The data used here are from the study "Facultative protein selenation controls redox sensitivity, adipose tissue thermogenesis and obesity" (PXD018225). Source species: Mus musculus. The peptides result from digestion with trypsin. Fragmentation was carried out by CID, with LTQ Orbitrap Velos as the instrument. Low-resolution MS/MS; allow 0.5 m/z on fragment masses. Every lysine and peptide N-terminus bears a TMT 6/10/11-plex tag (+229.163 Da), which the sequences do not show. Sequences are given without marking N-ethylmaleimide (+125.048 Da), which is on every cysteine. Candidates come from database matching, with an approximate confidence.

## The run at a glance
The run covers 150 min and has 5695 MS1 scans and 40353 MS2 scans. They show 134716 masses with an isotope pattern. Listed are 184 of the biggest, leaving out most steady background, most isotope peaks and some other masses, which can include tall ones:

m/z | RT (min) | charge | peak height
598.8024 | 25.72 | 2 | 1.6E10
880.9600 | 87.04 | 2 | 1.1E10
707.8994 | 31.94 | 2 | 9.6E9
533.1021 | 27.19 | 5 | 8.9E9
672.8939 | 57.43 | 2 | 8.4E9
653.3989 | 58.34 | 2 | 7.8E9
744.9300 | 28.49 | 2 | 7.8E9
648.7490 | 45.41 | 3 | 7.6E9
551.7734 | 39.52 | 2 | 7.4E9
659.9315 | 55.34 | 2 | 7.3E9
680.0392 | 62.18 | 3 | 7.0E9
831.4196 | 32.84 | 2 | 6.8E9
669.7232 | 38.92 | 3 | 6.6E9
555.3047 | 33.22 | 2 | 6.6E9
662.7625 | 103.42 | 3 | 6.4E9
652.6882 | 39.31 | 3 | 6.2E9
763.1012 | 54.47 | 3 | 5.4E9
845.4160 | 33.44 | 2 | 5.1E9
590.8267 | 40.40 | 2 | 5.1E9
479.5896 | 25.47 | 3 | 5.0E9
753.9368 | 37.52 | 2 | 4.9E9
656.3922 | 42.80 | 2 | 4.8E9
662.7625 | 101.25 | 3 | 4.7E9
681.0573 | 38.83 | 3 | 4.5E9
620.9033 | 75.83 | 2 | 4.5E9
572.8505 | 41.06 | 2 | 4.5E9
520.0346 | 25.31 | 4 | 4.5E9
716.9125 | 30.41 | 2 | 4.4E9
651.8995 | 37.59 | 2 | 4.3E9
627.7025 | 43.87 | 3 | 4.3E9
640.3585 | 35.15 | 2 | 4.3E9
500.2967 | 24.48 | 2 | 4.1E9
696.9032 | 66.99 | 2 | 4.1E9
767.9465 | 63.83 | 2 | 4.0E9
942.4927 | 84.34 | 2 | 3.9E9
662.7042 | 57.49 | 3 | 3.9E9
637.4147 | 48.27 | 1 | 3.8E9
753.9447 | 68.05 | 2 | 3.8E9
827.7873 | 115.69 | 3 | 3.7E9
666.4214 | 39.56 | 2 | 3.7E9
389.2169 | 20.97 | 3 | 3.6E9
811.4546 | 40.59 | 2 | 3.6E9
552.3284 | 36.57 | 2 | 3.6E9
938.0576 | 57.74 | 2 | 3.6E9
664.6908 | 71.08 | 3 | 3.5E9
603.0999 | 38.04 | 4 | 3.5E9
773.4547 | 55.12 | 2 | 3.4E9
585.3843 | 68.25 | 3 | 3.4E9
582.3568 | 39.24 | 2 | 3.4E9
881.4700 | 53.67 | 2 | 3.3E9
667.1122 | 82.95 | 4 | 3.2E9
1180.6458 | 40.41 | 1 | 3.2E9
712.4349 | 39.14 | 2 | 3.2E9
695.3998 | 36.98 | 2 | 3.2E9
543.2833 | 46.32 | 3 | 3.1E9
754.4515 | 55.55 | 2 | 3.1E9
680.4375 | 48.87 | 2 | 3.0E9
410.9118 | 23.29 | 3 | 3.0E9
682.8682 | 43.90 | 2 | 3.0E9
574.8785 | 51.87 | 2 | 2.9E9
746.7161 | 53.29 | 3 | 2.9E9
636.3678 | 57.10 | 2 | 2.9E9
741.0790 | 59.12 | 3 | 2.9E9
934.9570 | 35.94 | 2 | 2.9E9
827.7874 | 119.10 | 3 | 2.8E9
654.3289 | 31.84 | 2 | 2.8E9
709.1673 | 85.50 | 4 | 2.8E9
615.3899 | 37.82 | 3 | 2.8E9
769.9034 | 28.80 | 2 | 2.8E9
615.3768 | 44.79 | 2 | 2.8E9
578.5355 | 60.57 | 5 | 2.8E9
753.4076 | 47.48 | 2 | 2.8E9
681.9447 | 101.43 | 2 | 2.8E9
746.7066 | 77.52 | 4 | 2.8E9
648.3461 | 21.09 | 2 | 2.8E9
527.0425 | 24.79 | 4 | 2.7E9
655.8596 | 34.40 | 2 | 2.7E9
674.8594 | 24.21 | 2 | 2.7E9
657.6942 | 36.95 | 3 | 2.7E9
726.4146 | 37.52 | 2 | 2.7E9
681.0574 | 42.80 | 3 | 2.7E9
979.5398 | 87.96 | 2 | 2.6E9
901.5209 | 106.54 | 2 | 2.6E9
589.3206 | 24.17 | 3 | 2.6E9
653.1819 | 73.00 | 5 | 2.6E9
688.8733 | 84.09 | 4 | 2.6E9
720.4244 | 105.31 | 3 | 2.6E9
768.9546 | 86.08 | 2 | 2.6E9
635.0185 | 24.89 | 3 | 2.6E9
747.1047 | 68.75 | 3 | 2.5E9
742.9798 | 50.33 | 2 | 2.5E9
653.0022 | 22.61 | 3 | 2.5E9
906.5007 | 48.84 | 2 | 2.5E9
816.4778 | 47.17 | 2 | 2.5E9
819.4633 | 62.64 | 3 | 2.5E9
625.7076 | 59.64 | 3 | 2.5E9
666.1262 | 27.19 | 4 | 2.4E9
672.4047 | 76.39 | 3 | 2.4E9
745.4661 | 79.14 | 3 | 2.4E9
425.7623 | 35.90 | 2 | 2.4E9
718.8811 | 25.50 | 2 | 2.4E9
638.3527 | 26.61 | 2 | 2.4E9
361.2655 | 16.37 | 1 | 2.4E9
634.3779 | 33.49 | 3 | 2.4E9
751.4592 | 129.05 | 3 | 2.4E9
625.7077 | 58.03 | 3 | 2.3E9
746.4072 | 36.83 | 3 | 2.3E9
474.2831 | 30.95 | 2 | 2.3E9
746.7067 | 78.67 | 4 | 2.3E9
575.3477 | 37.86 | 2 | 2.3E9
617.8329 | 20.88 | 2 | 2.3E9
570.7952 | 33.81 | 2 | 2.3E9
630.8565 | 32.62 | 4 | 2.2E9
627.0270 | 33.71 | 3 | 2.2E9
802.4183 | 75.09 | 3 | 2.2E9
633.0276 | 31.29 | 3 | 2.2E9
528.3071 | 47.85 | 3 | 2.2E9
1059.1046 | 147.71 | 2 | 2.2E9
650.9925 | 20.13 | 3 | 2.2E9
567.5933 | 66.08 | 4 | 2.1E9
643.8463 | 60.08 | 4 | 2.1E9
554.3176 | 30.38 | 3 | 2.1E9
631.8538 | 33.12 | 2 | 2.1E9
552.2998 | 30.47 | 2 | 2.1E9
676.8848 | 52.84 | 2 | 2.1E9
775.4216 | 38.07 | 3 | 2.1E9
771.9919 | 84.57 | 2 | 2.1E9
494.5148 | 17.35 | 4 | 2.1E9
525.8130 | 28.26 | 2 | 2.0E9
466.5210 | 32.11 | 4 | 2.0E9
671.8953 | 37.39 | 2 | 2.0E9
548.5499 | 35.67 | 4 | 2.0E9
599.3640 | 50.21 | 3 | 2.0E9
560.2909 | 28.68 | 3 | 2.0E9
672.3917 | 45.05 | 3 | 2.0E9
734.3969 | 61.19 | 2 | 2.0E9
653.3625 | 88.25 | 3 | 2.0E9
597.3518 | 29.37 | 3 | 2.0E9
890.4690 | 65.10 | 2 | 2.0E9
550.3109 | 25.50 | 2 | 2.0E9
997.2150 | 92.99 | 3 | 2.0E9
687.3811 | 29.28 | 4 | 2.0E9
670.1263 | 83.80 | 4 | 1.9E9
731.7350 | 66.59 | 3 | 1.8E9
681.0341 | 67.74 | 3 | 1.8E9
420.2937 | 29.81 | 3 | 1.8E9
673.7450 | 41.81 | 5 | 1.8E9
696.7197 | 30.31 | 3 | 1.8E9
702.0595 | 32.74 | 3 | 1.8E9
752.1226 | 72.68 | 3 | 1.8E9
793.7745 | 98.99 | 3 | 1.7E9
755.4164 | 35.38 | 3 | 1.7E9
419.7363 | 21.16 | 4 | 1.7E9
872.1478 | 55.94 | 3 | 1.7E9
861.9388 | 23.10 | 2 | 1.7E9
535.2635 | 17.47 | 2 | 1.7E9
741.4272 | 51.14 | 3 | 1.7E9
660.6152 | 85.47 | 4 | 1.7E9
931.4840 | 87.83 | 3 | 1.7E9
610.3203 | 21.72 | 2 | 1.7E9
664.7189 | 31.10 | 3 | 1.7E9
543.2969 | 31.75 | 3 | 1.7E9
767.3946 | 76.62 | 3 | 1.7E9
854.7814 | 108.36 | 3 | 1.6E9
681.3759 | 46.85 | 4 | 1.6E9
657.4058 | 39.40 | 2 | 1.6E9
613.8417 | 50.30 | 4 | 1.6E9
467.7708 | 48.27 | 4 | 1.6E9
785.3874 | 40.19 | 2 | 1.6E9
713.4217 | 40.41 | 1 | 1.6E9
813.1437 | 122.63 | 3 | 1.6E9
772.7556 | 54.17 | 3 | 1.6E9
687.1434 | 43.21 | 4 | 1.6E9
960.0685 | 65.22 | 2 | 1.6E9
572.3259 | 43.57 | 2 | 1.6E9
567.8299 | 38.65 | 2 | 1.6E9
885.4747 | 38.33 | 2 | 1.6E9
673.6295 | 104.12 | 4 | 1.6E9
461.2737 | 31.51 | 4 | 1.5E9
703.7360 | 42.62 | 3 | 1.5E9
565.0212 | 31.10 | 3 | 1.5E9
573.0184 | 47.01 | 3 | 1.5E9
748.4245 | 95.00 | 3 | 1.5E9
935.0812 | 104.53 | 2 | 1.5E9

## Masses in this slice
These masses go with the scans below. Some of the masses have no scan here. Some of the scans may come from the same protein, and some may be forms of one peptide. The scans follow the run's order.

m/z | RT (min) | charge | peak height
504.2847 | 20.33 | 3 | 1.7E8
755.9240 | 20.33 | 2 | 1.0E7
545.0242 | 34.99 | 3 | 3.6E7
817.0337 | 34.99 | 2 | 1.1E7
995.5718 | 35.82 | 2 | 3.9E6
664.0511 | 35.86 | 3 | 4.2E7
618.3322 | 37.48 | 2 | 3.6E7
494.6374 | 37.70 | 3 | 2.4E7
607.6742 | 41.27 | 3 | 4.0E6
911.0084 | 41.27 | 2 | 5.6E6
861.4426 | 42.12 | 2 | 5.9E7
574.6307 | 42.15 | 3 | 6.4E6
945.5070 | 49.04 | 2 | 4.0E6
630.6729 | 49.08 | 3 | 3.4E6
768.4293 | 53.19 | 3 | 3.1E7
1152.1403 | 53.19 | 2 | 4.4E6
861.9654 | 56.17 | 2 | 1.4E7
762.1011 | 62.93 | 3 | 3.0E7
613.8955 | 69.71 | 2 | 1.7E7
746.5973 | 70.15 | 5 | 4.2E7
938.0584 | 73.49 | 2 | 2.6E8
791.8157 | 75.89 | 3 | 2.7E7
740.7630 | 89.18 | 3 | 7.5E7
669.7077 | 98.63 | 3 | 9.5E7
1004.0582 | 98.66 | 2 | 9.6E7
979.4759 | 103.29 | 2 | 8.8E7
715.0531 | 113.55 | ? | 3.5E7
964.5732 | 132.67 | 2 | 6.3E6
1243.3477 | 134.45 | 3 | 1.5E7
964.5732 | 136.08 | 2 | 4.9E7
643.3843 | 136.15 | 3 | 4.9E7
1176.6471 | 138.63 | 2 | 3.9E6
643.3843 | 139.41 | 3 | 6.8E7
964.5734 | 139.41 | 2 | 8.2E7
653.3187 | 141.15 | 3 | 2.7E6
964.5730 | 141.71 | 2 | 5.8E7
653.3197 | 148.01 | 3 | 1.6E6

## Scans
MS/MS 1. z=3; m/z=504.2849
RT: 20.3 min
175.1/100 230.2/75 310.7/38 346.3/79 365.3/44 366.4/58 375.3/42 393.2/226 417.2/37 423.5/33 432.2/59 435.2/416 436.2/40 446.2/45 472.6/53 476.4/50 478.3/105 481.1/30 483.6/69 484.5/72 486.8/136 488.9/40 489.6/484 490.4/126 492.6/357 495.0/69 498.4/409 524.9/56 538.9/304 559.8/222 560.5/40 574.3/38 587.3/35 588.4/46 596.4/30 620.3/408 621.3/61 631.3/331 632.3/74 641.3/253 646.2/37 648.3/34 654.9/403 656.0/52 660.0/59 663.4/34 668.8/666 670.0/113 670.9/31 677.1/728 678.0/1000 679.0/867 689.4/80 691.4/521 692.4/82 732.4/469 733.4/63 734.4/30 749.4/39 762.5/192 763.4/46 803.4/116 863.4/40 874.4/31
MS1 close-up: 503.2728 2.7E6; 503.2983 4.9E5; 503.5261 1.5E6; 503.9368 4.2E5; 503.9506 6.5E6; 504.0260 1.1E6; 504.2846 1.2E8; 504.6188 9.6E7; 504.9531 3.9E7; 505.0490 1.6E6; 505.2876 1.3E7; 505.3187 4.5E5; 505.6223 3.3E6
Peak labels:
m/z 175.1: y1
m/z 435.2: y3
m/z 648.3: y5
m/z 749.4: y6
m/z 375.3: y6++
m/z 446.2: y8++
m/z 559.8: y10++
m/z 393.2: b1
m/z 620.3: b3
m/z 691.4: b4
m/z 762.5: b5
m/z 863.4: b6
m/z 432.2: b6++
m/z 538.9: b8++
m/z 668.8: b10++
m/z 417.2: y3-H2O
m/z 574.3: y4-NH3
m/z 803.4: y7-NH3
m/z 365.3: a1
m/z 478.3: a2
m/z 663.4: a4
m/z 498.4: prec-H2O+++
m/z 436.2: y3 iso1
m/z 621.3: b3 iso1
m/z 692.4: b4 iso1
m/z 763.4: b5 iso1
Interpretation: YLNAATGRPYR - 0.99
From: Protein FMC1 homolog (Fmc1, Q9CR13)

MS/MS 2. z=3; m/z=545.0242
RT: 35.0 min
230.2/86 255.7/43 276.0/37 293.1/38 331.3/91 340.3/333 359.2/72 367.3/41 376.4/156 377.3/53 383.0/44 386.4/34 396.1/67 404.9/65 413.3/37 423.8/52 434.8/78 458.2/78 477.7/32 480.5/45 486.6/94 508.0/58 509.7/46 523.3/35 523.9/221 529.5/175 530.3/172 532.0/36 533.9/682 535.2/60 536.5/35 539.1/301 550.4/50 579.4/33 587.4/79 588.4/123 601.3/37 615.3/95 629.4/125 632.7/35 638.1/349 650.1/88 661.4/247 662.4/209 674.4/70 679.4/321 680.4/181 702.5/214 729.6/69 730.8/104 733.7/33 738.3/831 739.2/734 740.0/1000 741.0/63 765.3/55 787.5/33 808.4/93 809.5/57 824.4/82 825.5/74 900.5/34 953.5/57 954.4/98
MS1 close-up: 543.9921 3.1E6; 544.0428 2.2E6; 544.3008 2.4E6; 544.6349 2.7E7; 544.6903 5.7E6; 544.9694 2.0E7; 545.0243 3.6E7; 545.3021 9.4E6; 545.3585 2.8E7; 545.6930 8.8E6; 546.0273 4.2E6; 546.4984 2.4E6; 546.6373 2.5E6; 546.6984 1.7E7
Peak labels:
m/z 376.4: y1
m/z 733.7: y2
m/z 480.5: y4++
m/z 523.9: y5++
m/z 588.4: y6++
m/z 638.1: y7++
m/z 458.2: b2
m/z 587.4: b3
m/z 674.4: b4
m/z 787.5: b5
m/z 900.5: b6
m/z 331.3: a1
m/z 539.1: prec-H2O+++
m/z 377.3: y1 iso1
Interpretation: EVESILKK - 0.99
From: BCL2/adenovirus E1B 19 kDa protein-interacting protein 3 (Bnip3, O55003)

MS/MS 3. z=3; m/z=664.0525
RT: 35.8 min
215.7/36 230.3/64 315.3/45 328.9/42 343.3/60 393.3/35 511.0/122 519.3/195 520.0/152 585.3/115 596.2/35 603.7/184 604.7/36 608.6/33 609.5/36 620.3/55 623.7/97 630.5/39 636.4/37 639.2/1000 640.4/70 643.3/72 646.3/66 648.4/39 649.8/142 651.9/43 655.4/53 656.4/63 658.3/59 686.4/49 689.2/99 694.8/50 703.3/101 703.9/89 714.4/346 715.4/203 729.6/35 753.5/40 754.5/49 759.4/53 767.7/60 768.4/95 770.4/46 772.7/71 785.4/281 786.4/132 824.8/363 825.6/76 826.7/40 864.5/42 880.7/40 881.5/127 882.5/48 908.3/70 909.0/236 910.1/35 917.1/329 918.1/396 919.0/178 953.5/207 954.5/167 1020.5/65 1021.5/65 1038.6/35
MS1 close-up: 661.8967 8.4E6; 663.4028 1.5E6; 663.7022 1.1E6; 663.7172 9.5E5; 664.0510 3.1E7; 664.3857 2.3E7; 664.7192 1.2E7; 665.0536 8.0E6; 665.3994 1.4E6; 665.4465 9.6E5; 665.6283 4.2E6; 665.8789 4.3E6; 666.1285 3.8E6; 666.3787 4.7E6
Peak labels:
m/z 656.4: y5
m/z 770.4: y6
m/z 519.3: y9++
m/z 603.7: y11++
m/z 639.2: y12++
m/z 703.3: y13++
m/z 824.8: y15++
m/z 343.3: b1
m/z 585.3: b3
m/z 714.4: b4
m/z 785.4: b5
m/z 953.5: b7
m/z 864.5: b6-H2O
m/z 315.3: a1
m/z 768.4: y14++ or b5-NH3
m/z 715.4: b4 iso1
m/z 786.4: b5 iso1
Interpretation: IIEEAPAPGINPEVRR - 0.99
From: Methylcrotonoyl-CoA carboxylase subunit alpha, mitochondrial (Mccc1, Q99MR8)

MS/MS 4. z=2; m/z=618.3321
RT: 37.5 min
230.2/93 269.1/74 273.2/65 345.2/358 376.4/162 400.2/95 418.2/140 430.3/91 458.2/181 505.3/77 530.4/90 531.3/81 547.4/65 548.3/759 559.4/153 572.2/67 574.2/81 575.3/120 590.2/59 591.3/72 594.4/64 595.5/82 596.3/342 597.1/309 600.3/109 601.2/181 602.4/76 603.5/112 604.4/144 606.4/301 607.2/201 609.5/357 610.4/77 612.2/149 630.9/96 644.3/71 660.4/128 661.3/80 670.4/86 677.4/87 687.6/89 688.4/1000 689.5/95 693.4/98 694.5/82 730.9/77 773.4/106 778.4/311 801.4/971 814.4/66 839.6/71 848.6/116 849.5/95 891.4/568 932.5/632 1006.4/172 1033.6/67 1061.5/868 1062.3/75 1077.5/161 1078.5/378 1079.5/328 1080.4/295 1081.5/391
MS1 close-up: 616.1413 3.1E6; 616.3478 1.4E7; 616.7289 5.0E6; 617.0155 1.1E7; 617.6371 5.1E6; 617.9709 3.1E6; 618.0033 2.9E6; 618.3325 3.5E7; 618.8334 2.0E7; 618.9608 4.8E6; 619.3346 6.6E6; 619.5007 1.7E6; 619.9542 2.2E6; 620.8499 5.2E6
Peak labels:
m/z 548.3: y4
m/z 677.4: y5
m/z 778.4: y6
m/z 891.4: y7
m/z 345.2: b1
m/z 458.2: b2
m/z 559.4: b3
m/z 688.4: b4
m/z 801.4: b5
m/z 932.5: b6
m/z 1061.5: b7
m/z 418.2: y3-NH3
m/z 670.4: b4-H2O
m/z 430.3: a2
m/z 1033.6: a7
m/z 660.4: a4 or y5-NH3
m/z 609.5: prec-H2O++
m/z 689.5: b4 iso1
m/z 1062.3: b7 iso1
Interpretation: DITEIMER - 0.99
From: Interferon-induced very large GTPase 1 (Gvin1, Q80SU7)

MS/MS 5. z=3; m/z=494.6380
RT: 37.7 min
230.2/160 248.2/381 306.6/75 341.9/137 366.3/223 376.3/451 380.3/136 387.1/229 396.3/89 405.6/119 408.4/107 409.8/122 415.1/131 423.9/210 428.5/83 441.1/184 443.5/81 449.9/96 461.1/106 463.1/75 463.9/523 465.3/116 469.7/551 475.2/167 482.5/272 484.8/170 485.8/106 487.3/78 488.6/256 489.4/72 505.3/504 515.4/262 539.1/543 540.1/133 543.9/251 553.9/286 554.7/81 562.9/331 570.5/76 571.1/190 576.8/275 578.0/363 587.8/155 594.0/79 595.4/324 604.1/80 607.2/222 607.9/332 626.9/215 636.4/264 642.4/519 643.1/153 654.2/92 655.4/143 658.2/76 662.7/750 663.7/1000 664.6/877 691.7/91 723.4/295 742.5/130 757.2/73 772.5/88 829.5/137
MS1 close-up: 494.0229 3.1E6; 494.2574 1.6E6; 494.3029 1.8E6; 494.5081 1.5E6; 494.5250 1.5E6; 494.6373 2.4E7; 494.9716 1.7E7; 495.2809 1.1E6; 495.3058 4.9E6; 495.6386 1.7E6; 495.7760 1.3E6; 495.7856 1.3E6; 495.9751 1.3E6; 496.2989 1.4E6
Peak labels:
m/z 376.3: y1
m/z 505.3: y2
m/z 636.4: y3
m/z 723.4: y4
m/z 306.6: b3++
m/z 380.3: b4++
m/z 423.9: b5++
m/z 489.4: b6++
m/z 553.9: b7++
m/z 487.3: y2-H2O
Interpretation: RLIFSMEK - 0.99
From: Protein odr-4 homolog (Odr4, Q4PJX1)

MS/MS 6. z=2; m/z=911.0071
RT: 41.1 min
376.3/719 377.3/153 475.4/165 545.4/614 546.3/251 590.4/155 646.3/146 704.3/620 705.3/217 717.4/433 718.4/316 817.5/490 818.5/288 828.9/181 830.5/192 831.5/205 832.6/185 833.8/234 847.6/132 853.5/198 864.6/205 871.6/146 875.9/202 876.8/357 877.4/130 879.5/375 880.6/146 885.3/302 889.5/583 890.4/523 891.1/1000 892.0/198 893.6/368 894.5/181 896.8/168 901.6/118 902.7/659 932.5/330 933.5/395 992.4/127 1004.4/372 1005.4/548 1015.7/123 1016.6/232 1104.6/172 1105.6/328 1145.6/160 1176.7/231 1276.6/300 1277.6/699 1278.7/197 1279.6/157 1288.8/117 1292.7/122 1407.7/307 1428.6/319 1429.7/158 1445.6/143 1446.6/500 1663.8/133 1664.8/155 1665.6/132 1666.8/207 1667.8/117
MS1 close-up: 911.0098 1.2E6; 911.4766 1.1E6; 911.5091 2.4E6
Peak labels:
m/z 376.3: y1
m/z 590.4: y3
m/z 704.3: y4
m/z 817.5: y5
m/z 932.5: y6
m/z 1104.6: y8
m/z 1276.6: y10
m/z 545.4: b3
m/z 646.3: b4
m/z 717.4: b5
m/z 889.5: b7
m/z 1004.4: b8
m/z 1445.6: b12
m/z 377.3: y1 iso1
m/z 546.3: b3 iso1
m/z 705.3: y4 iso1
m/z 818.5: y5 iso1
Interpretation: SLDTAGDDINTIK - 0.99
From: Sorting nexin-13 (Snx13, Q6PHS6)

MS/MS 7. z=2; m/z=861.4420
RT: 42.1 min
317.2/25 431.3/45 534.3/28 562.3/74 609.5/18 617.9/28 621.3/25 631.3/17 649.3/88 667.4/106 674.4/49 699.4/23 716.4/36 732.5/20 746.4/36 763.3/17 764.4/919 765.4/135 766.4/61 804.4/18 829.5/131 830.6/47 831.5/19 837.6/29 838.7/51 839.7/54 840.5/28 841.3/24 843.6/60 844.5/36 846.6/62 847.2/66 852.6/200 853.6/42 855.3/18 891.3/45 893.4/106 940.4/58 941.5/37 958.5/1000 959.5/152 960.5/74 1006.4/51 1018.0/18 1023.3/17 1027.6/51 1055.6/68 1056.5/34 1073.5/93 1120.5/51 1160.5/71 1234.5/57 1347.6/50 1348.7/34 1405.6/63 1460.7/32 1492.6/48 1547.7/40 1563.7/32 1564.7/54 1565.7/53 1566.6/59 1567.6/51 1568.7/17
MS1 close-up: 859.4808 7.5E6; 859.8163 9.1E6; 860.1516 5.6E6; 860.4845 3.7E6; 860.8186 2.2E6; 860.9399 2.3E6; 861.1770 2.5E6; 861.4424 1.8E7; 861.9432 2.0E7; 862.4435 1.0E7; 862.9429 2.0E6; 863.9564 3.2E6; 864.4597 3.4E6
Peak labels:
m/z 716.4: y6
m/z 829.5: y7
m/z 958.5: y8
m/z 1073.5: y9
m/z 1160.5: y10
m/z 1405.6: y13
m/z 317.2: b1
m/z 431.3: b3
m/z 562.3: b4
m/z 649.3: b5
m/z 764.4: b6
m/z 893.4: b7
m/z 1006.4: b8
m/z 1120.5: b9
m/z 1234.5: b10
m/z 1347.6: b11
m/z 1460.7: b12
m/z 1547.7: b13
m/z 699.4: y6-NH3
m/z 940.4: y8-H2O
m/z 1055.6: y9-H2O
m/z 631.3: b5-H2O
m/z 746.4: b6-H2O
m/z 534.3: a4
m/z 621.3: a5
m/z 852.6: prec-H2O++
m/z 765.4: b6 iso1
m/z 830.6: y7 iso1
m/z 959.5: y8 iso1
Interpretation: SGGMSN[Deamidated]ELNNIISR - 0.99
From: ATP-citrate synthase (Acly, Q91V92)

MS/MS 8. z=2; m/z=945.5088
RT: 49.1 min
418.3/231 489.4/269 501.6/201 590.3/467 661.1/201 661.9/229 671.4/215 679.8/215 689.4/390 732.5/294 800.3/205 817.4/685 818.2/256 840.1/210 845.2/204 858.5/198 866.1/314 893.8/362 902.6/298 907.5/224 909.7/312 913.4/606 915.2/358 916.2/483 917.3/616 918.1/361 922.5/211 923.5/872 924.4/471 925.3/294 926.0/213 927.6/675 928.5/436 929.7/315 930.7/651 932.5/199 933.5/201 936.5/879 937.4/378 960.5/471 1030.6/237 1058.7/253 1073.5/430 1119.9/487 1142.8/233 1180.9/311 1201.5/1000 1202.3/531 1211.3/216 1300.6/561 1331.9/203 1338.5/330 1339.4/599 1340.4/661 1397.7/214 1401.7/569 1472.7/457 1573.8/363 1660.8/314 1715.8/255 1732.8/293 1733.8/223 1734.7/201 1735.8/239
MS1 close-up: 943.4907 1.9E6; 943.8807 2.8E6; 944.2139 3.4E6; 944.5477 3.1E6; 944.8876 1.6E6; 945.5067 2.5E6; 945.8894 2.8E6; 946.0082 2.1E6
Peak labels:
m/z 732.5: y7
m/z 960.5: y8
m/z 1073.5: y9
m/z 1201.5: y10
m/z 1300.6: y11
m/z 1401.7: y12
m/z 1472.7: y13
m/z 1573.8: y14
m/z 418.3: b2
m/z 489.4: b3
m/z 590.3: b4
m/z 689.4: b5
m/z 817.4: b6
m/z 1715.8: b14
m/z 671.4: b5-H2O
m/z 800.3: b6-NH3
m/z 936.5: prec-H2O++
m/z 818.2: b6 iso1
m/z 1202.3: y10 iso1
Interpretation: STATVQICSGSVNLR - 0.99
From: Protein odr-4 homolog (Odr4, Q4PJX1)

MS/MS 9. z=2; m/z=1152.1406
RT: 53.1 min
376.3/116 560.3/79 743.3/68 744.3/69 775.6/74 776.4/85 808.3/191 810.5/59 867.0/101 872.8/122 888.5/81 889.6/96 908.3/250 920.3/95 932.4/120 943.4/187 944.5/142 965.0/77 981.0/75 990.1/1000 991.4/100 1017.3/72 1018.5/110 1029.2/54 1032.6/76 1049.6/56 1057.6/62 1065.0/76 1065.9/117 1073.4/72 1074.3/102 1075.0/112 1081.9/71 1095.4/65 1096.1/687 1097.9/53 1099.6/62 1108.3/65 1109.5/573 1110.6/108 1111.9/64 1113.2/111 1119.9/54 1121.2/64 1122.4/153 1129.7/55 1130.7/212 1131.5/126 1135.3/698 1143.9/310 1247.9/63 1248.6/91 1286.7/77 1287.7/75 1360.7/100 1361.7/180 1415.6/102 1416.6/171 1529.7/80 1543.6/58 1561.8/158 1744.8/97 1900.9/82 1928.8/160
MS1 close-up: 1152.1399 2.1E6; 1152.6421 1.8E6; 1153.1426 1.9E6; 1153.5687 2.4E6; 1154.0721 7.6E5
Peak labels:
m/z 376.3: y1
m/z 560.3: y3
m/z 775.6: y5
m/z 888.5: y6
m/z 1247.9: y9
m/z 1360.7: y10
m/z 743.3: b4
m/z 943.4: b6
m/z 1286.7: b9
m/z 1415.6: b10
m/z 872.8: b13++
m/z 908.3: b14++
m/z 944.5: b6 iso1
m/z 1287.7: b9 iso1
Interpretation: NRNEAELTEELTNAIK - 0.99
From: Interferon-induced very large GTPase 1 (Gvin1, Q80SU7)

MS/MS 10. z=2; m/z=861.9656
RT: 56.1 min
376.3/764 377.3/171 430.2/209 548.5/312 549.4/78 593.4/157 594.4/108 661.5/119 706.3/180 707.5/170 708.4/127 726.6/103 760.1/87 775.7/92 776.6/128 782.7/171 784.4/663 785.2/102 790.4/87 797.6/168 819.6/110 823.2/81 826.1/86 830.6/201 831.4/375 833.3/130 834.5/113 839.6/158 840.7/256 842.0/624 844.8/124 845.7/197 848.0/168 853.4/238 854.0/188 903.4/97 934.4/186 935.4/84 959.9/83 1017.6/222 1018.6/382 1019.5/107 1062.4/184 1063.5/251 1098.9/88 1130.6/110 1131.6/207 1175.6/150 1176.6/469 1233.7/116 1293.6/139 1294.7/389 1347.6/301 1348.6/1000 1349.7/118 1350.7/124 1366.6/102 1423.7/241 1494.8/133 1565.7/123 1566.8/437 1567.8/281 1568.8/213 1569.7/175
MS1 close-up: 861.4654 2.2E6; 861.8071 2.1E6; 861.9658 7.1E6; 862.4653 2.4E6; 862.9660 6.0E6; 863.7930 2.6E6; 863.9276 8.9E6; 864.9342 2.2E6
Peak labels:
m/z 376.3: y1
m/z 548.5: y3
m/z 661.5: y4
m/z 1017.6: y6
m/z 1130.6: y7
m/z 1293.6: y8
m/z 430.2: b2
m/z 593.4: b3
m/z 706.3: b4
m/z 934.4: b5
m/z 1062.4: b6
m/z 1175.6: b7
m/z 1347.6: b9
m/z 377.3: y1 iso1
m/z 549.4: y3 iso1
m/z 935.4: b5 iso1
Interpretation: AEYLCQIGDK - 0.99
From: 26S proteasome non-ATPase regulatory subunit 6 (Psmd6, Q99JI4)

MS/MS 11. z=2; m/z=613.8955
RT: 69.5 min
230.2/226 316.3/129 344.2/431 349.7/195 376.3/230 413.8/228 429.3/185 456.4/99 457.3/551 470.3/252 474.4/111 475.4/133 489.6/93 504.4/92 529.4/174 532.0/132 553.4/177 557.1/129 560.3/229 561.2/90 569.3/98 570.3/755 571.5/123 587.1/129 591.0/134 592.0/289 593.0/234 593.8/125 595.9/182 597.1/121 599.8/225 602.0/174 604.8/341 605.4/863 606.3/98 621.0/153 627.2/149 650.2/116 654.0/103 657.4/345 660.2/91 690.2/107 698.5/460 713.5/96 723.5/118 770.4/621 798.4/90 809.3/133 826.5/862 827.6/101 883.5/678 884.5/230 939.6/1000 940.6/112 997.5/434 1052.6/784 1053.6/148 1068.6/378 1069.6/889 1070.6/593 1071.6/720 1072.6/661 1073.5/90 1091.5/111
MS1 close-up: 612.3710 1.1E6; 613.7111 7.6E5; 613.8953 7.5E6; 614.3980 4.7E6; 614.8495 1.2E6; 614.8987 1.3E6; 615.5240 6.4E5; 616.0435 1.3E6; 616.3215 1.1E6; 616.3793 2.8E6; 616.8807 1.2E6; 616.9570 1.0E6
Peak labels:
m/z 529.4: y4
m/z 657.4: y5
m/z 770.4: y6
m/z 883.5: y7
m/z 344.2: b1
m/z 457.3: b2
m/z 570.3: b3
m/z 698.5: b4
m/z 826.5: b5
m/z 939.6: b6
m/z 1052.6: b7
m/z 553.4: b3-NH3
m/z 316.3: a1
m/z 429.3: a2
m/z 798.4: a5
m/z 604.8: prec-H2O++
m/z 571.5: b3 iso1
m/z 827.6: b5 iso1
m/z 884.5: y7 iso1
m/z 940.6: b6 iso1
m/z 1053.6: b7 iso1
Interpretation: NLLQQLIR - 0.99
From: Sorting nexin-13 (Snx13, Q6PHS6)

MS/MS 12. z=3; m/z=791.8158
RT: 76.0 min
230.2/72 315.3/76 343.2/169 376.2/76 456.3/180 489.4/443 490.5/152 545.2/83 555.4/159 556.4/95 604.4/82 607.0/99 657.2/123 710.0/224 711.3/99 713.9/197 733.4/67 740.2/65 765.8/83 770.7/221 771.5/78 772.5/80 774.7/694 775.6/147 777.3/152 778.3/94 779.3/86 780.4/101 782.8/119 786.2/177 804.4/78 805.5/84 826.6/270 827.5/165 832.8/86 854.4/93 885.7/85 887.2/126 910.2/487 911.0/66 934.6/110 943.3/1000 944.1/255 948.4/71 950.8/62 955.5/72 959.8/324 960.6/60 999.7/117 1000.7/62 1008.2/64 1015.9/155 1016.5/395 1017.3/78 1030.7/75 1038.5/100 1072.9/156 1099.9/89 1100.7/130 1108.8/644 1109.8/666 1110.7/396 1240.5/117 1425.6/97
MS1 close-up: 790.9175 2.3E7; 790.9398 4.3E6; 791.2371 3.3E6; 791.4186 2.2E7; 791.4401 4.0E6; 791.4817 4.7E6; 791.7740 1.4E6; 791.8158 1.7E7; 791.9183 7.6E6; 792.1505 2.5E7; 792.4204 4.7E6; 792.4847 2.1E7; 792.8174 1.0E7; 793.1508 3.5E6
Peak labels:
m/z 376.2: y1
m/z 489.4: y2
m/z 604.4: y3
m/z 733.4: y4
m/z 948.4: y6
m/z 710.0: y8++
m/z 774.7: y9++
m/z 910.2: y12++
m/z 959.8: y13++
m/z 1016.5: y14++
m/z 343.2: b1
m/z 456.3: b2
m/z 555.4: b3
m/z 826.6: b6
m/z 955.5: b7
m/z 657.2: b8++
m/z 713.9: b9++
m/z 770.7: b10++
m/z 885.7: b12++
m/z 943.3: b13++
m/z 999.7: b14++
m/z 950.8: y13-H2O++
m/z 315.3: a1
m/z 786.2: prec-H2O+++
m/z 490.5: y2 iso1
m/z 827.5: b6 iso1
Interpretation: LLVGVDEKLNTEDIK - 0.99
From: ATP-citrate synthase (Acly, Q91V92)

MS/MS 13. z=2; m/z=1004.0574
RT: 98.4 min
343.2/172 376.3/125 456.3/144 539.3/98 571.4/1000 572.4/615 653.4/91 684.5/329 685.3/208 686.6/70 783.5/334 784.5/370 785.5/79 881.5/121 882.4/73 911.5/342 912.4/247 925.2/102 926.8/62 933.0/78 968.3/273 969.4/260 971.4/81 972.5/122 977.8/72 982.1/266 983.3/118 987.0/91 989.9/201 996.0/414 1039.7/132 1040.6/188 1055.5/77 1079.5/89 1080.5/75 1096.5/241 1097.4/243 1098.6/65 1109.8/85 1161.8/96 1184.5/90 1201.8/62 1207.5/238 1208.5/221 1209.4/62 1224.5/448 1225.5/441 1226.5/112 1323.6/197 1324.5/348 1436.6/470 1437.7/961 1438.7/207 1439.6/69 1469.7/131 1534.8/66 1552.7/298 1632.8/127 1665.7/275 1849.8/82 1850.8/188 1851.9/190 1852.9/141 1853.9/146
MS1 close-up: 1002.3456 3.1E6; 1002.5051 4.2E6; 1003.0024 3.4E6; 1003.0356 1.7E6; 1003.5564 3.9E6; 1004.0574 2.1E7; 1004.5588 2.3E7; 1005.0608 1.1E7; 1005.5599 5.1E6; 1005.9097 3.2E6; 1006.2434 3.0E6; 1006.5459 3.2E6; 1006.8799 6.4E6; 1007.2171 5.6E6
Peak labels:
m/z 376.3: y1
m/z 539.3: y2
m/z 653.4: y3
m/z 881.5: y4
m/z 968.3: y5
m/z 1096.5: y6
m/z 1224.5: y7
m/z 1323.6: y8
m/z 1436.6: y9
m/z 343.2: b1
m/z 456.3: b2
m/z 571.4: b3
m/z 684.5: b4
m/z 783.5: b5
m/z 911.5: b6
m/z 1039.7: b7
m/z 1079.5: y6-NH3
m/z 1207.5: y7-NH3
m/z 1534.8: y10-NH3
m/z 996.0: prec-NH3++
m/z 882.4: y4 iso1
m/z 912.4: b6 iso1
m/z 1080.5: y6-NH3 iso1
m/z 1208.5: y7-NH3 iso1
Interpretation: LLDLVQQSCNYK - 0.99
From: NHP2-like protein 1 (Snu13, Q9D0T1)

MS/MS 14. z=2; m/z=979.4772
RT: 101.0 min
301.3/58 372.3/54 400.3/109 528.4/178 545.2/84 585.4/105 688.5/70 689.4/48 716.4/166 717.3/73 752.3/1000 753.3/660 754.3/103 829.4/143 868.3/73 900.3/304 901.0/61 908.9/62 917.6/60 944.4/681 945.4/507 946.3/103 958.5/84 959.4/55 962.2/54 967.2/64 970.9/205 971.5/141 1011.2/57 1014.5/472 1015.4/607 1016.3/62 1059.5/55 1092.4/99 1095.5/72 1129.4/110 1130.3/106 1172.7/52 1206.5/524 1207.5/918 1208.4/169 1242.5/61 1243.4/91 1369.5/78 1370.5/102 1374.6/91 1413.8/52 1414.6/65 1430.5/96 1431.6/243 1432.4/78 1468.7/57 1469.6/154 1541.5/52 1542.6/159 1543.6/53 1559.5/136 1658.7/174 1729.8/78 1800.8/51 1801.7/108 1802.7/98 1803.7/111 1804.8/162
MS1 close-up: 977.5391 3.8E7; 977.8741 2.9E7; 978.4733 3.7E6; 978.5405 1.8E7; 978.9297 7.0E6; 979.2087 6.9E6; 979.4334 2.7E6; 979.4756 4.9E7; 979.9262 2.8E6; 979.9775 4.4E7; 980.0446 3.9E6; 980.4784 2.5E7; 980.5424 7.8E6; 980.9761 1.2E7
Peak labels:
m/z 752.3: y5
m/z 1014.5: y7
m/z 1129.4: y8
m/z 1242.5: y9
m/z 1430.5: y11
m/z 301.3: b1
m/z 400.3: b2
m/z 528.4: b3
m/z 585.4: b4
m/z 716.4: b5
m/z 829.4: b6
m/z 944.4: b7
m/z 1206.5: b9
m/z 1369.5: b10
m/z 1468.7: b11
m/z 1541.5: y12-NH3
m/z 372.3: a2
m/z 688.5: a5
m/z 717.3: b5 iso1
m/z 945.4: b7 iso1
Interpretation: AVQGMLDFDYVCSR - 0.99
From: ATP-citrate synthase (Acly, Q91V92)

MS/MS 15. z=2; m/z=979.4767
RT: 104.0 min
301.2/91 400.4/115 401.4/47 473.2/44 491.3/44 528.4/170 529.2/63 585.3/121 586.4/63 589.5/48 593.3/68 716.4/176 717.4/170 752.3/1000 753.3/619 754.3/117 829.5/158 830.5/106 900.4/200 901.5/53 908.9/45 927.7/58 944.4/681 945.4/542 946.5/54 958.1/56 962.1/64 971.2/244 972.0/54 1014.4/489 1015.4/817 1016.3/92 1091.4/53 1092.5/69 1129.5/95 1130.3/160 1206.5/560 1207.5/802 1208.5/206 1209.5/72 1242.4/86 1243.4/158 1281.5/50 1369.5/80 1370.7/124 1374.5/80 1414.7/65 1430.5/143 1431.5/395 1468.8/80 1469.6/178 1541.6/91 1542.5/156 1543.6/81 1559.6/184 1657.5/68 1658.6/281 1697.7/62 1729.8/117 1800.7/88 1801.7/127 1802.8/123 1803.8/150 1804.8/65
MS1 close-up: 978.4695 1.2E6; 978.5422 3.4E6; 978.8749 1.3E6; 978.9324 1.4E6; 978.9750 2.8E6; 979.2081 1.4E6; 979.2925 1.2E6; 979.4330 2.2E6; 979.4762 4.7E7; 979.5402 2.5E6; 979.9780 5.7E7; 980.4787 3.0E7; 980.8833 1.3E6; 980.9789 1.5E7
Same precursor as scan 14, but 3 min later. Recurring here: scan 14's b9, b10, b11, y5, y7, y8, y9 and y11.
Peak labels:
m/z 752.3: y5
m/z 1014.4: y7
m/z 1129.5: y8
m/z 1242.4: y9
m/z 1430.5: y11
m/z 301.2: b1
m/z 400.4: b2
m/z 528.4: b3
m/z 585.3: b4
m/z 716.4: b5
m/z 829.5: b6
m/z 944.4: b7
m/z 1206.5: b9
m/z 1369.5: b10
m/z 1468.8: b11
m/z 473.2: y3-NH3
m/z 1541.6: y12-NH3
m/z 529.2: b3 iso1
m/z 753.3: y5 iso1
m/z 830.5: b6 iso1
Interpretation: AVQGMLDFDYVCSR - 0.99
From: ATP-citrate synthase (Acly, Q91V92)

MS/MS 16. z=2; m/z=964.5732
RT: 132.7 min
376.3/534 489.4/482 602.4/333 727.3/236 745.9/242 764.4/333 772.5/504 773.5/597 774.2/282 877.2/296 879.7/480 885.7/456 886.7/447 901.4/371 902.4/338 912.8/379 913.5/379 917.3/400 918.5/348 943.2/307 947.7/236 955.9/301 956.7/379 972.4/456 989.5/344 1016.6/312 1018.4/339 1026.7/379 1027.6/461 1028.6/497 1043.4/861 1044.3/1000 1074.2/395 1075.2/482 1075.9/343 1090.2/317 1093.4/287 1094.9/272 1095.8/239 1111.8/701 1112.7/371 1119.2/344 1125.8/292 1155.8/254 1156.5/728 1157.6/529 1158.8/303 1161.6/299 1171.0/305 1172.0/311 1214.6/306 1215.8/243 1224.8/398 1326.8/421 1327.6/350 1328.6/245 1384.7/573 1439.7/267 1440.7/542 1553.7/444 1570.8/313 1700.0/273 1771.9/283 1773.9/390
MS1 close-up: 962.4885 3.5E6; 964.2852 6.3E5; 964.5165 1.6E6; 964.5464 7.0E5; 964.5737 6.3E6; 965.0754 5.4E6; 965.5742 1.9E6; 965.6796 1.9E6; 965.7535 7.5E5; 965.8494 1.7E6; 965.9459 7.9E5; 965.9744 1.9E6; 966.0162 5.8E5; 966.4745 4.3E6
Peak labels:
m/z 376.3: y1
m/z 489.4: y2
m/z 602.4: y3
m/z 772.5: y5
m/z 885.7: y6
m/z 956.7: y7
m/z 1027.6: y8
m/z 1155.8: y9
m/z 773.5: b4
m/z 901.4: b5
m/z 972.4: b6
m/z 1043.4: b7
m/z 1156.5: b8
m/z 1326.8: b10
m/z 1439.7: b11
m/z 955.9: prec-H2O++
m/z 1157.6: b8 iso1
m/z 1327.6: b10 iso1
Interpretation: ESVCQAALGLILK - 0.99
From: Methylcrotonoyl-CoA carboxylase subunit alpha, mitochondrial (Mccc1, Q99MR8)

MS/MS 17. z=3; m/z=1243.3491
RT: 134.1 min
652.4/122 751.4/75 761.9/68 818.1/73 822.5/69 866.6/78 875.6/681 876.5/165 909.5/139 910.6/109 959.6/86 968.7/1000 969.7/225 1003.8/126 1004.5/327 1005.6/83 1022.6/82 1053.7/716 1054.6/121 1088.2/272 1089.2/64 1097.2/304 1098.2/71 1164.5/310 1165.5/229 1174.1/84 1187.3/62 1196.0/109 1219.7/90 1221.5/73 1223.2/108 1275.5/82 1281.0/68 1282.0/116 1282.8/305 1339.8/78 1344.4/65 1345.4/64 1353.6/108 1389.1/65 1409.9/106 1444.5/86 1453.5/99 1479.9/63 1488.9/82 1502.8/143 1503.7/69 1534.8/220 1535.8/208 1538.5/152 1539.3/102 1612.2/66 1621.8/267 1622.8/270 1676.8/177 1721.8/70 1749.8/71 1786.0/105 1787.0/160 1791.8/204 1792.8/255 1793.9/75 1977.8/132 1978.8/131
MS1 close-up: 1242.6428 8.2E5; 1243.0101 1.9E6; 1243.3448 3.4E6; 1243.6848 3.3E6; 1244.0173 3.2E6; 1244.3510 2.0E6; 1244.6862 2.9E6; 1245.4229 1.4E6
Peak labels:
m/z 652.4: y3
m/z 751.4: y4
m/z 822.5: y5
m/z 909.5: y6
m/z 1022.6: y7
m/z 1534.8: y12
m/z 1621.8: y13
m/z 1791.8: y15
m/z 1977.8: y17
m/z 1282.0: y20++
m/z 1339.8: y21++
m/z 1164.5: b9
m/z 818.1: b11++
m/z 1749.8: b12
m/z 875.6: b12++
m/z 968.7: b14++
m/z 1003.8: b15++
m/z 1053.7: b16++
m/z 1097.2: b17++
m/z 1196.0: b19++
m/z 1353.6: b22++
m/z 1409.9: b23++
m/z 1453.5: b24++
m/z 1488.9: b25++
m/z 1538.5: b26++
m/z 1612.2: b27++
m/z 1676.8: b28++
m/z 1219.7: y9-H2O
m/z 959.6: b14-H2O++
m/z 1088.2: b17-H2O++
m/z 1479.9: b25-H2O++
m/z 1721.8: a12
m/z 1792.8: a13
m/z 1165.5: b9 iso1
m/z 1535.8: y12 iso1
m/z 1622.8: y13 iso1
m/z 1978.8: y17 iso1
Interpretation: FNGSTEALDKLDADAVSPTVSQLSAVFEK at M+1 - 0.98
From: Neurabin-2 (Ppp1r9b, Q6R891)

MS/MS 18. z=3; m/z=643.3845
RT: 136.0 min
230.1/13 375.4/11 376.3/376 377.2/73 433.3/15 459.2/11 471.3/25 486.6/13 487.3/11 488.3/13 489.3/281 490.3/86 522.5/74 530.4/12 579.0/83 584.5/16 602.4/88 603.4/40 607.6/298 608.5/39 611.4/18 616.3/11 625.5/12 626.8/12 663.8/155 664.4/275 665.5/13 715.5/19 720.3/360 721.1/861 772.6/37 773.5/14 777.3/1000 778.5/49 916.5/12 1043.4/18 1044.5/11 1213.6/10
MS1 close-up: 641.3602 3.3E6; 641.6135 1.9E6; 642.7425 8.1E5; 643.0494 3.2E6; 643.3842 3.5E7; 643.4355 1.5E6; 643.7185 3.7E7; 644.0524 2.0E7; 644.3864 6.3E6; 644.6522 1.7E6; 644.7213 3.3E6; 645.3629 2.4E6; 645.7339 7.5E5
Same neutral mass as scan 16, in a different charge state, but 3 min later. Shared peaks include that scan's y1, y2, y3 and y5.
Peak labels:
m/z 376.3: y1
m/z 489.3: y2
m/z 602.4: y3
m/z 772.6: y5
m/z 522.5: b7++
m/z 579.0: b8++
m/z 1213.6: b9
m/z 607.6: b9++
m/z 663.8: b10++
m/z 720.3: b11++
m/z 777.3: b12++
m/z 471.3: y2-H2O
m/z 377.2: y1 iso1
m/z 490.3: y2 iso1
m/z 603.4: y3 iso1
Interpretation: ESVCQAALGLILK - 0.99
From: Methylcrotonoyl-CoA carboxylase subunit alpha, mitochondrial (Mccc1, Q99MR8)

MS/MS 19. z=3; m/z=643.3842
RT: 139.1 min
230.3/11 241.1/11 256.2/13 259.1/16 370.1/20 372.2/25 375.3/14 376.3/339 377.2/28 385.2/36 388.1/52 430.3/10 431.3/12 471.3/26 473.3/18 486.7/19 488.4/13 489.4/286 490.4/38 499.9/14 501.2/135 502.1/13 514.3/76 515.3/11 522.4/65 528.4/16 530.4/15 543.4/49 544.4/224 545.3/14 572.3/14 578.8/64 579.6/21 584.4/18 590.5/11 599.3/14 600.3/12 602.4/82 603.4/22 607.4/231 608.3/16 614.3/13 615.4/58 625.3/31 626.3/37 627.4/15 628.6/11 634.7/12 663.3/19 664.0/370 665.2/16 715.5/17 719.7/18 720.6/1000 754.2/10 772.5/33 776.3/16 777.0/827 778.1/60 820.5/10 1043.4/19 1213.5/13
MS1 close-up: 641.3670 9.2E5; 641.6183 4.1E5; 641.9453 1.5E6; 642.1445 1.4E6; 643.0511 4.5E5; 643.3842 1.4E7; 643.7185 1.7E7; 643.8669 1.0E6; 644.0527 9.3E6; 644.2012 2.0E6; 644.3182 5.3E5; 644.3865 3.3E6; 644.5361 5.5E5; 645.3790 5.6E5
The same precursor as scan 18, but 3 min later. The peaks in common include scan 18's b9++, b10++, b11++, b12++, y1, y2, y3 and y5.
Peak labels:
m/z 376.3: y1
m/z 489.4: y2
m/z 602.4: y3
m/z 772.5: y5
m/z 522.4: b7++
m/z 607.4: b9++
m/z 664.0: b10++
m/z 720.6: b11++
m/z 777.0: b12++
m/z 471.3: y2-H2O
m/z 377.2: y1 iso1
m/z 490.4: y2 iso1
m/z 603.4: y3 iso1
Interpretation: ESVCQAALGLILK - 0.99
From: Methylcrotonoyl-CoA carboxylase subunit alpha, mitochondrial (Mccc1, Q99MR8)

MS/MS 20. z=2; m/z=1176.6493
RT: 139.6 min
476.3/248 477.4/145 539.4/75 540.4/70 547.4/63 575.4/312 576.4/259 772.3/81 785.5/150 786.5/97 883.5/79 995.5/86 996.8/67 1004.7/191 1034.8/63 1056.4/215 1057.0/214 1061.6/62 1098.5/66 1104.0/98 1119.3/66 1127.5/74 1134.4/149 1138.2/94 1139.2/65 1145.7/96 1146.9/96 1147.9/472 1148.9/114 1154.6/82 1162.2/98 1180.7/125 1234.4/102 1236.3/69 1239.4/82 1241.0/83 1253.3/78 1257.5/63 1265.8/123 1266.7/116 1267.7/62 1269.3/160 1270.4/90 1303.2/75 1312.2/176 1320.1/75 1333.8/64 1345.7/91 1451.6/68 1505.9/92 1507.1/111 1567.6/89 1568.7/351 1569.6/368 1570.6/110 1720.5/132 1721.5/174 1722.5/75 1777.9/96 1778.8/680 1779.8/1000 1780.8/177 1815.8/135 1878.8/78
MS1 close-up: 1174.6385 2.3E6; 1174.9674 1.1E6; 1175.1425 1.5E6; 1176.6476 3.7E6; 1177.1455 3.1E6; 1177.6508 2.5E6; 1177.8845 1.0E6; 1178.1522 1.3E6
Peak labels:
m/z 539.4: y2
m/z 995.5: y5
m/z 1567.6: y11
m/z 1777.9: y13
m/z 476.3: b2
m/z 575.4: b3
m/z 785.5: b5
m/z 1127.5: b9
m/z 547.4: a3
m/z 786.5: b5 iso1
Interpretation: VFVPLPGSTVMLCDYK - 0.90
From: Protein odr-4 homolog (Odr4, Q4PJX1)

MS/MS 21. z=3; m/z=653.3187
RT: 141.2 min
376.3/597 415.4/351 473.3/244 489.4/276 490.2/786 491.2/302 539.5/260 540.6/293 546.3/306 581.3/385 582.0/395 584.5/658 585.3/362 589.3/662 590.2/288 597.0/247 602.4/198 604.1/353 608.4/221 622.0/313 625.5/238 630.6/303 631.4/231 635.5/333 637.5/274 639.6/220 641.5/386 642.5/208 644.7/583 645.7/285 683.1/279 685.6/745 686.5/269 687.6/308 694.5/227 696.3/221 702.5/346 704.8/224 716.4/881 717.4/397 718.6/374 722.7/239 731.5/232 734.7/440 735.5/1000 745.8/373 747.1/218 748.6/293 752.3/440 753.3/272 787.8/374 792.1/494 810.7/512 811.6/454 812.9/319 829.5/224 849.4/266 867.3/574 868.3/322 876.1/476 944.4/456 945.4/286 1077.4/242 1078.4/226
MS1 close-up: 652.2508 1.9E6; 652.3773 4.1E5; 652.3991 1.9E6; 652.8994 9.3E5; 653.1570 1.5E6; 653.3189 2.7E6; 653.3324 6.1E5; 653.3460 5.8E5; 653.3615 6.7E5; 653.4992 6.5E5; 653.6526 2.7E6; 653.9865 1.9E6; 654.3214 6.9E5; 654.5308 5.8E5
Peak labels:
m/z 490.2: y3
m/z 589.3: y4
m/z 752.3: y5
m/z 867.3: y6
m/z 622.0: y9++
m/z 687.6: y10++
m/z 944.4: b7
m/z 546.3: b8++
m/z 604.1: b9++
m/z 685.6: b10++
m/z 829.5: b6 or y13++
m/z 491.2: y3 iso1
m/z 590.2: y4 iso1
m/z 753.3: y5 iso1
m/z 868.3: y6 iso1
m/z 945.4: b7 iso1
Interpretation: AVQGMLDFDYVCSR - 0.99
From: ATP-citrate synthase (Acly, Q91V92)

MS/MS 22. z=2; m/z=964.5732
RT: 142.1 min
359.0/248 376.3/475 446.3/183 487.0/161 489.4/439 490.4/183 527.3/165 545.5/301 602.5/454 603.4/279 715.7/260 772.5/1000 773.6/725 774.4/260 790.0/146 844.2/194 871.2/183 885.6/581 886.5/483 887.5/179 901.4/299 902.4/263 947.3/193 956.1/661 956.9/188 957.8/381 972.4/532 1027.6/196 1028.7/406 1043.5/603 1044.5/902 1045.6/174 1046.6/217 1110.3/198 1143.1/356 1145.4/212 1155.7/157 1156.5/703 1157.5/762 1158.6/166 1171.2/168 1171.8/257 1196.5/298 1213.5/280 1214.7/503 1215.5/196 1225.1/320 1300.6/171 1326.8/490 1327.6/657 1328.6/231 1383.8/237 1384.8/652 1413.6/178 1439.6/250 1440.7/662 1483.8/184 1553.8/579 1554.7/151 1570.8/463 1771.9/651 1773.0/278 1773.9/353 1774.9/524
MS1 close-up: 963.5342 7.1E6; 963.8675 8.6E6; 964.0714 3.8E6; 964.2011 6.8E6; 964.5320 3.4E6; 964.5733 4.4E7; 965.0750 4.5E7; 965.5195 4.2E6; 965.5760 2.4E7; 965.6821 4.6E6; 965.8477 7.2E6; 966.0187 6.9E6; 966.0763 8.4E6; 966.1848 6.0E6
The same precursor as scan 16, but 9 min later. The peaks in common include that scan's b11, y1, y2, y3, y5, y6, y8 and y9.
Peak labels:
m/z 376.3: y1
m/z 489.4: y2
m/z 602.5: y3
m/z 715.7: y4
m/z 772.5: y5
m/z 885.6: y6
m/z 1027.6: y8
m/z 1155.7: y9
m/z 1383.8: y10
m/z 359.0: b1
m/z 446.3: b2
m/z 545.5: b3
m/z 901.4: b5
m/z 972.4: b6
m/z 1043.5: b7
m/z 1156.5: b8
m/z 1213.5: b9
m/z 1326.8: b10
m/z 1439.6: b11
m/z 527.3: b3-H2O
m/z 1196.5: b9-NH3
m/z 490.4: y2 iso1
Interpretation: ESVCQAALGLILK - 0.99
From: Methylcrotonoyl-CoA carboxylase subunit alpha, mitochondrial (Mccc1, Q99MR8)

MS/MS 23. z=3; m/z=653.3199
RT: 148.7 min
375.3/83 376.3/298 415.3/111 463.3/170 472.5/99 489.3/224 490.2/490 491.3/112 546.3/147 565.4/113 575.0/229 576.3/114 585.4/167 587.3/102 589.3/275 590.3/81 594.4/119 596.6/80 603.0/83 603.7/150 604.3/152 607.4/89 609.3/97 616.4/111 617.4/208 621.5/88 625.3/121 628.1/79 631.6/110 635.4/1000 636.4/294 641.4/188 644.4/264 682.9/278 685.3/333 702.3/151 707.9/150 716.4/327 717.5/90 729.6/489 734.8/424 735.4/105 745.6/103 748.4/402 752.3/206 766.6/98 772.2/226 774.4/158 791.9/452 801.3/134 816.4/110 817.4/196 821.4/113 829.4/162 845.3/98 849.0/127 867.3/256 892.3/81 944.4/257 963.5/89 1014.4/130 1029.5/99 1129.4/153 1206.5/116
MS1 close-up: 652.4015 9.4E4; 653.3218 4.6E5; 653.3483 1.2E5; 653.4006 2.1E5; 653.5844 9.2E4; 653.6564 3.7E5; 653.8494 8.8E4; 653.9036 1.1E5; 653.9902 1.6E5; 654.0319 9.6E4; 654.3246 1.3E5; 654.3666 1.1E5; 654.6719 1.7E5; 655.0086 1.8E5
Same neutral mass as scan 15, at another charge, but 45 min later. Recurring here: scan 15's b4, b5, b7, b9, y5, y7 and y8.
Peak labels:
m/z 490.2: y3
m/z 589.3: y4
m/z 752.3: y5
m/z 867.3: y6
m/z 1014.4: y7
m/z 1129.4: y8
m/z 565.4: y8++
m/z 585.4: b4
m/z 716.4: b5
m/z 944.4: b7
m/z 546.3: b8++
m/z 1206.5: b9
m/z 603.7: b9++
m/z 685.3: b10++
m/z 734.8: b11++
m/z 849.0: b12++
m/z 829.4: y13++ or b6
m/z 491.3: y3 iso1
m/z 590.3: y4 iso1
m/z 717.5: b5 iso1
Interpretation: AVQGMLDFDYVCSR - 0.99
From: ATP-citrate synthase (Acly, Q91V92)

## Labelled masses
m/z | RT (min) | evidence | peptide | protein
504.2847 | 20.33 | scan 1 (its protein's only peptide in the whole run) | YLNAATGRPYR | Fmc1 (rests on one peptide)
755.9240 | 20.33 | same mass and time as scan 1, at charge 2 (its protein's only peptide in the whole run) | YLNAATGRPYR | Fmc1 (rests on one peptide)
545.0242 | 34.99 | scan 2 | EVESILKK | Bnip3
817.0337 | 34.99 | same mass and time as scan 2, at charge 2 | EVESILKK | Bnip3
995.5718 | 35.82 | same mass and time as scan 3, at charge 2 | IIEEAPAPGINPEVRR | Mccc1
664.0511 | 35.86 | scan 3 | IIEEAPAPGINPEVRR | Mccc1
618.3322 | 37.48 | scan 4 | DITEIMER | Gvin1
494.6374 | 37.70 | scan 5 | RLIFSMEK | Odr4
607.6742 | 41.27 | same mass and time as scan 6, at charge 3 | SLDTAGDDINTIK | Snx13
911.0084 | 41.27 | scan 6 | SLDTAGDDINTIK | Snx13
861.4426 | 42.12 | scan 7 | SGGMSN[Deamidated]ELNNIISR | Acly
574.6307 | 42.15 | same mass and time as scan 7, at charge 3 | SGGMSN[Deamidated]ELNNIISR | Acly
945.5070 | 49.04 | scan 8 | STATVQICSGSVNLR | Odr4
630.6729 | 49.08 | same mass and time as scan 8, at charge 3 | STATVQICSGSVNLR | Odr4
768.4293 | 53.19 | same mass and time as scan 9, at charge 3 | NRNEAELTEELTNAIK | Gvin1
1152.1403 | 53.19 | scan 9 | NRNEAELTEELTNAIK | Gvin1
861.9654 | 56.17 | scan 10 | AEYLCQIGDK | Psmd6
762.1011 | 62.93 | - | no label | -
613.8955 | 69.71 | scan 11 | NLLQQLIR | Snx13
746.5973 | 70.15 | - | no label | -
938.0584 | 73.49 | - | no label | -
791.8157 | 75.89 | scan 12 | LLVGVDEKLNTEDIK | Acly
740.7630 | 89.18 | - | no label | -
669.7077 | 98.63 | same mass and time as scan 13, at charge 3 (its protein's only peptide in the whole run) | LLDLVQQSCNYK | Snu13 (rests on one peptide)
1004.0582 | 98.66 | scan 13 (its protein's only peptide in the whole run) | LLDLVQQSCNYK | Snu13 (rests on one peptide)
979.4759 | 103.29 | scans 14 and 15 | AVQGMLDFDYVCSR | Acly
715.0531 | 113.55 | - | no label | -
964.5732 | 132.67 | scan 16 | ESVCQAALGLILK | Mccc1
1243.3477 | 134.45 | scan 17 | FNGSTEALDKLDADAVSPTVSQLSAVFEK at M+1 | Ppp1r9b
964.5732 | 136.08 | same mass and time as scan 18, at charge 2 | ESVCQAALGLILK | Mccc1
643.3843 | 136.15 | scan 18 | ESVCQAALGLILK | Mccc1
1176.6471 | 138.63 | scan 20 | VFVPLPGSTVMLCDYK | Odr4
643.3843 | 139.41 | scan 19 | ESVCQAALGLILK | Mccc1
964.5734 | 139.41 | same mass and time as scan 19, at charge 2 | ESVCQAALGLILK | Mccc1
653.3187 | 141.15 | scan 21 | AVQGMLDFDYVCSR | Acly
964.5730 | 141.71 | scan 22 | ESVCQAALGLILK | Mccc1
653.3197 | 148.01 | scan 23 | AVQGMLDFDYVCSR | Acly

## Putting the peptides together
- Scans 3, 16, 18, 19 and 22: 2 peptides of Methylcrotonoyl-CoA carboxylase subunit alpha, mitochondrial (Mccc1, Q99MR8). These scans cover residues 281-296 and 502-514 of its 717 residues.
- Scans 4 and 9: 2 peptides of Interferon-induced very large GTPase 1 (Gvin1, Q80SU7). These scans cover residues 154-161 and 1203-1218 of its 2427 residues.
- Scans 5, 8 and 20: 3 peptides of Protein odr-4 homolog (Odr4, Q4PJX1). These scans cover residues 110-117, 267-281 and 340-355 of its 447 residues.
- Scans 6 and 11: 2 peptides of Sorting nexin-13 (Snx13, Q6PHS6). These scans cover residues 319-331 and 799-806 of its 957 residues.
- Scans 7, 12, 14, 15, 21 and 23: 3 peptides of ATP-citrate synthase (Acly, Q91V92). These scans cover residues 152-166, 498-511 and 653-666 of its 1091 residues.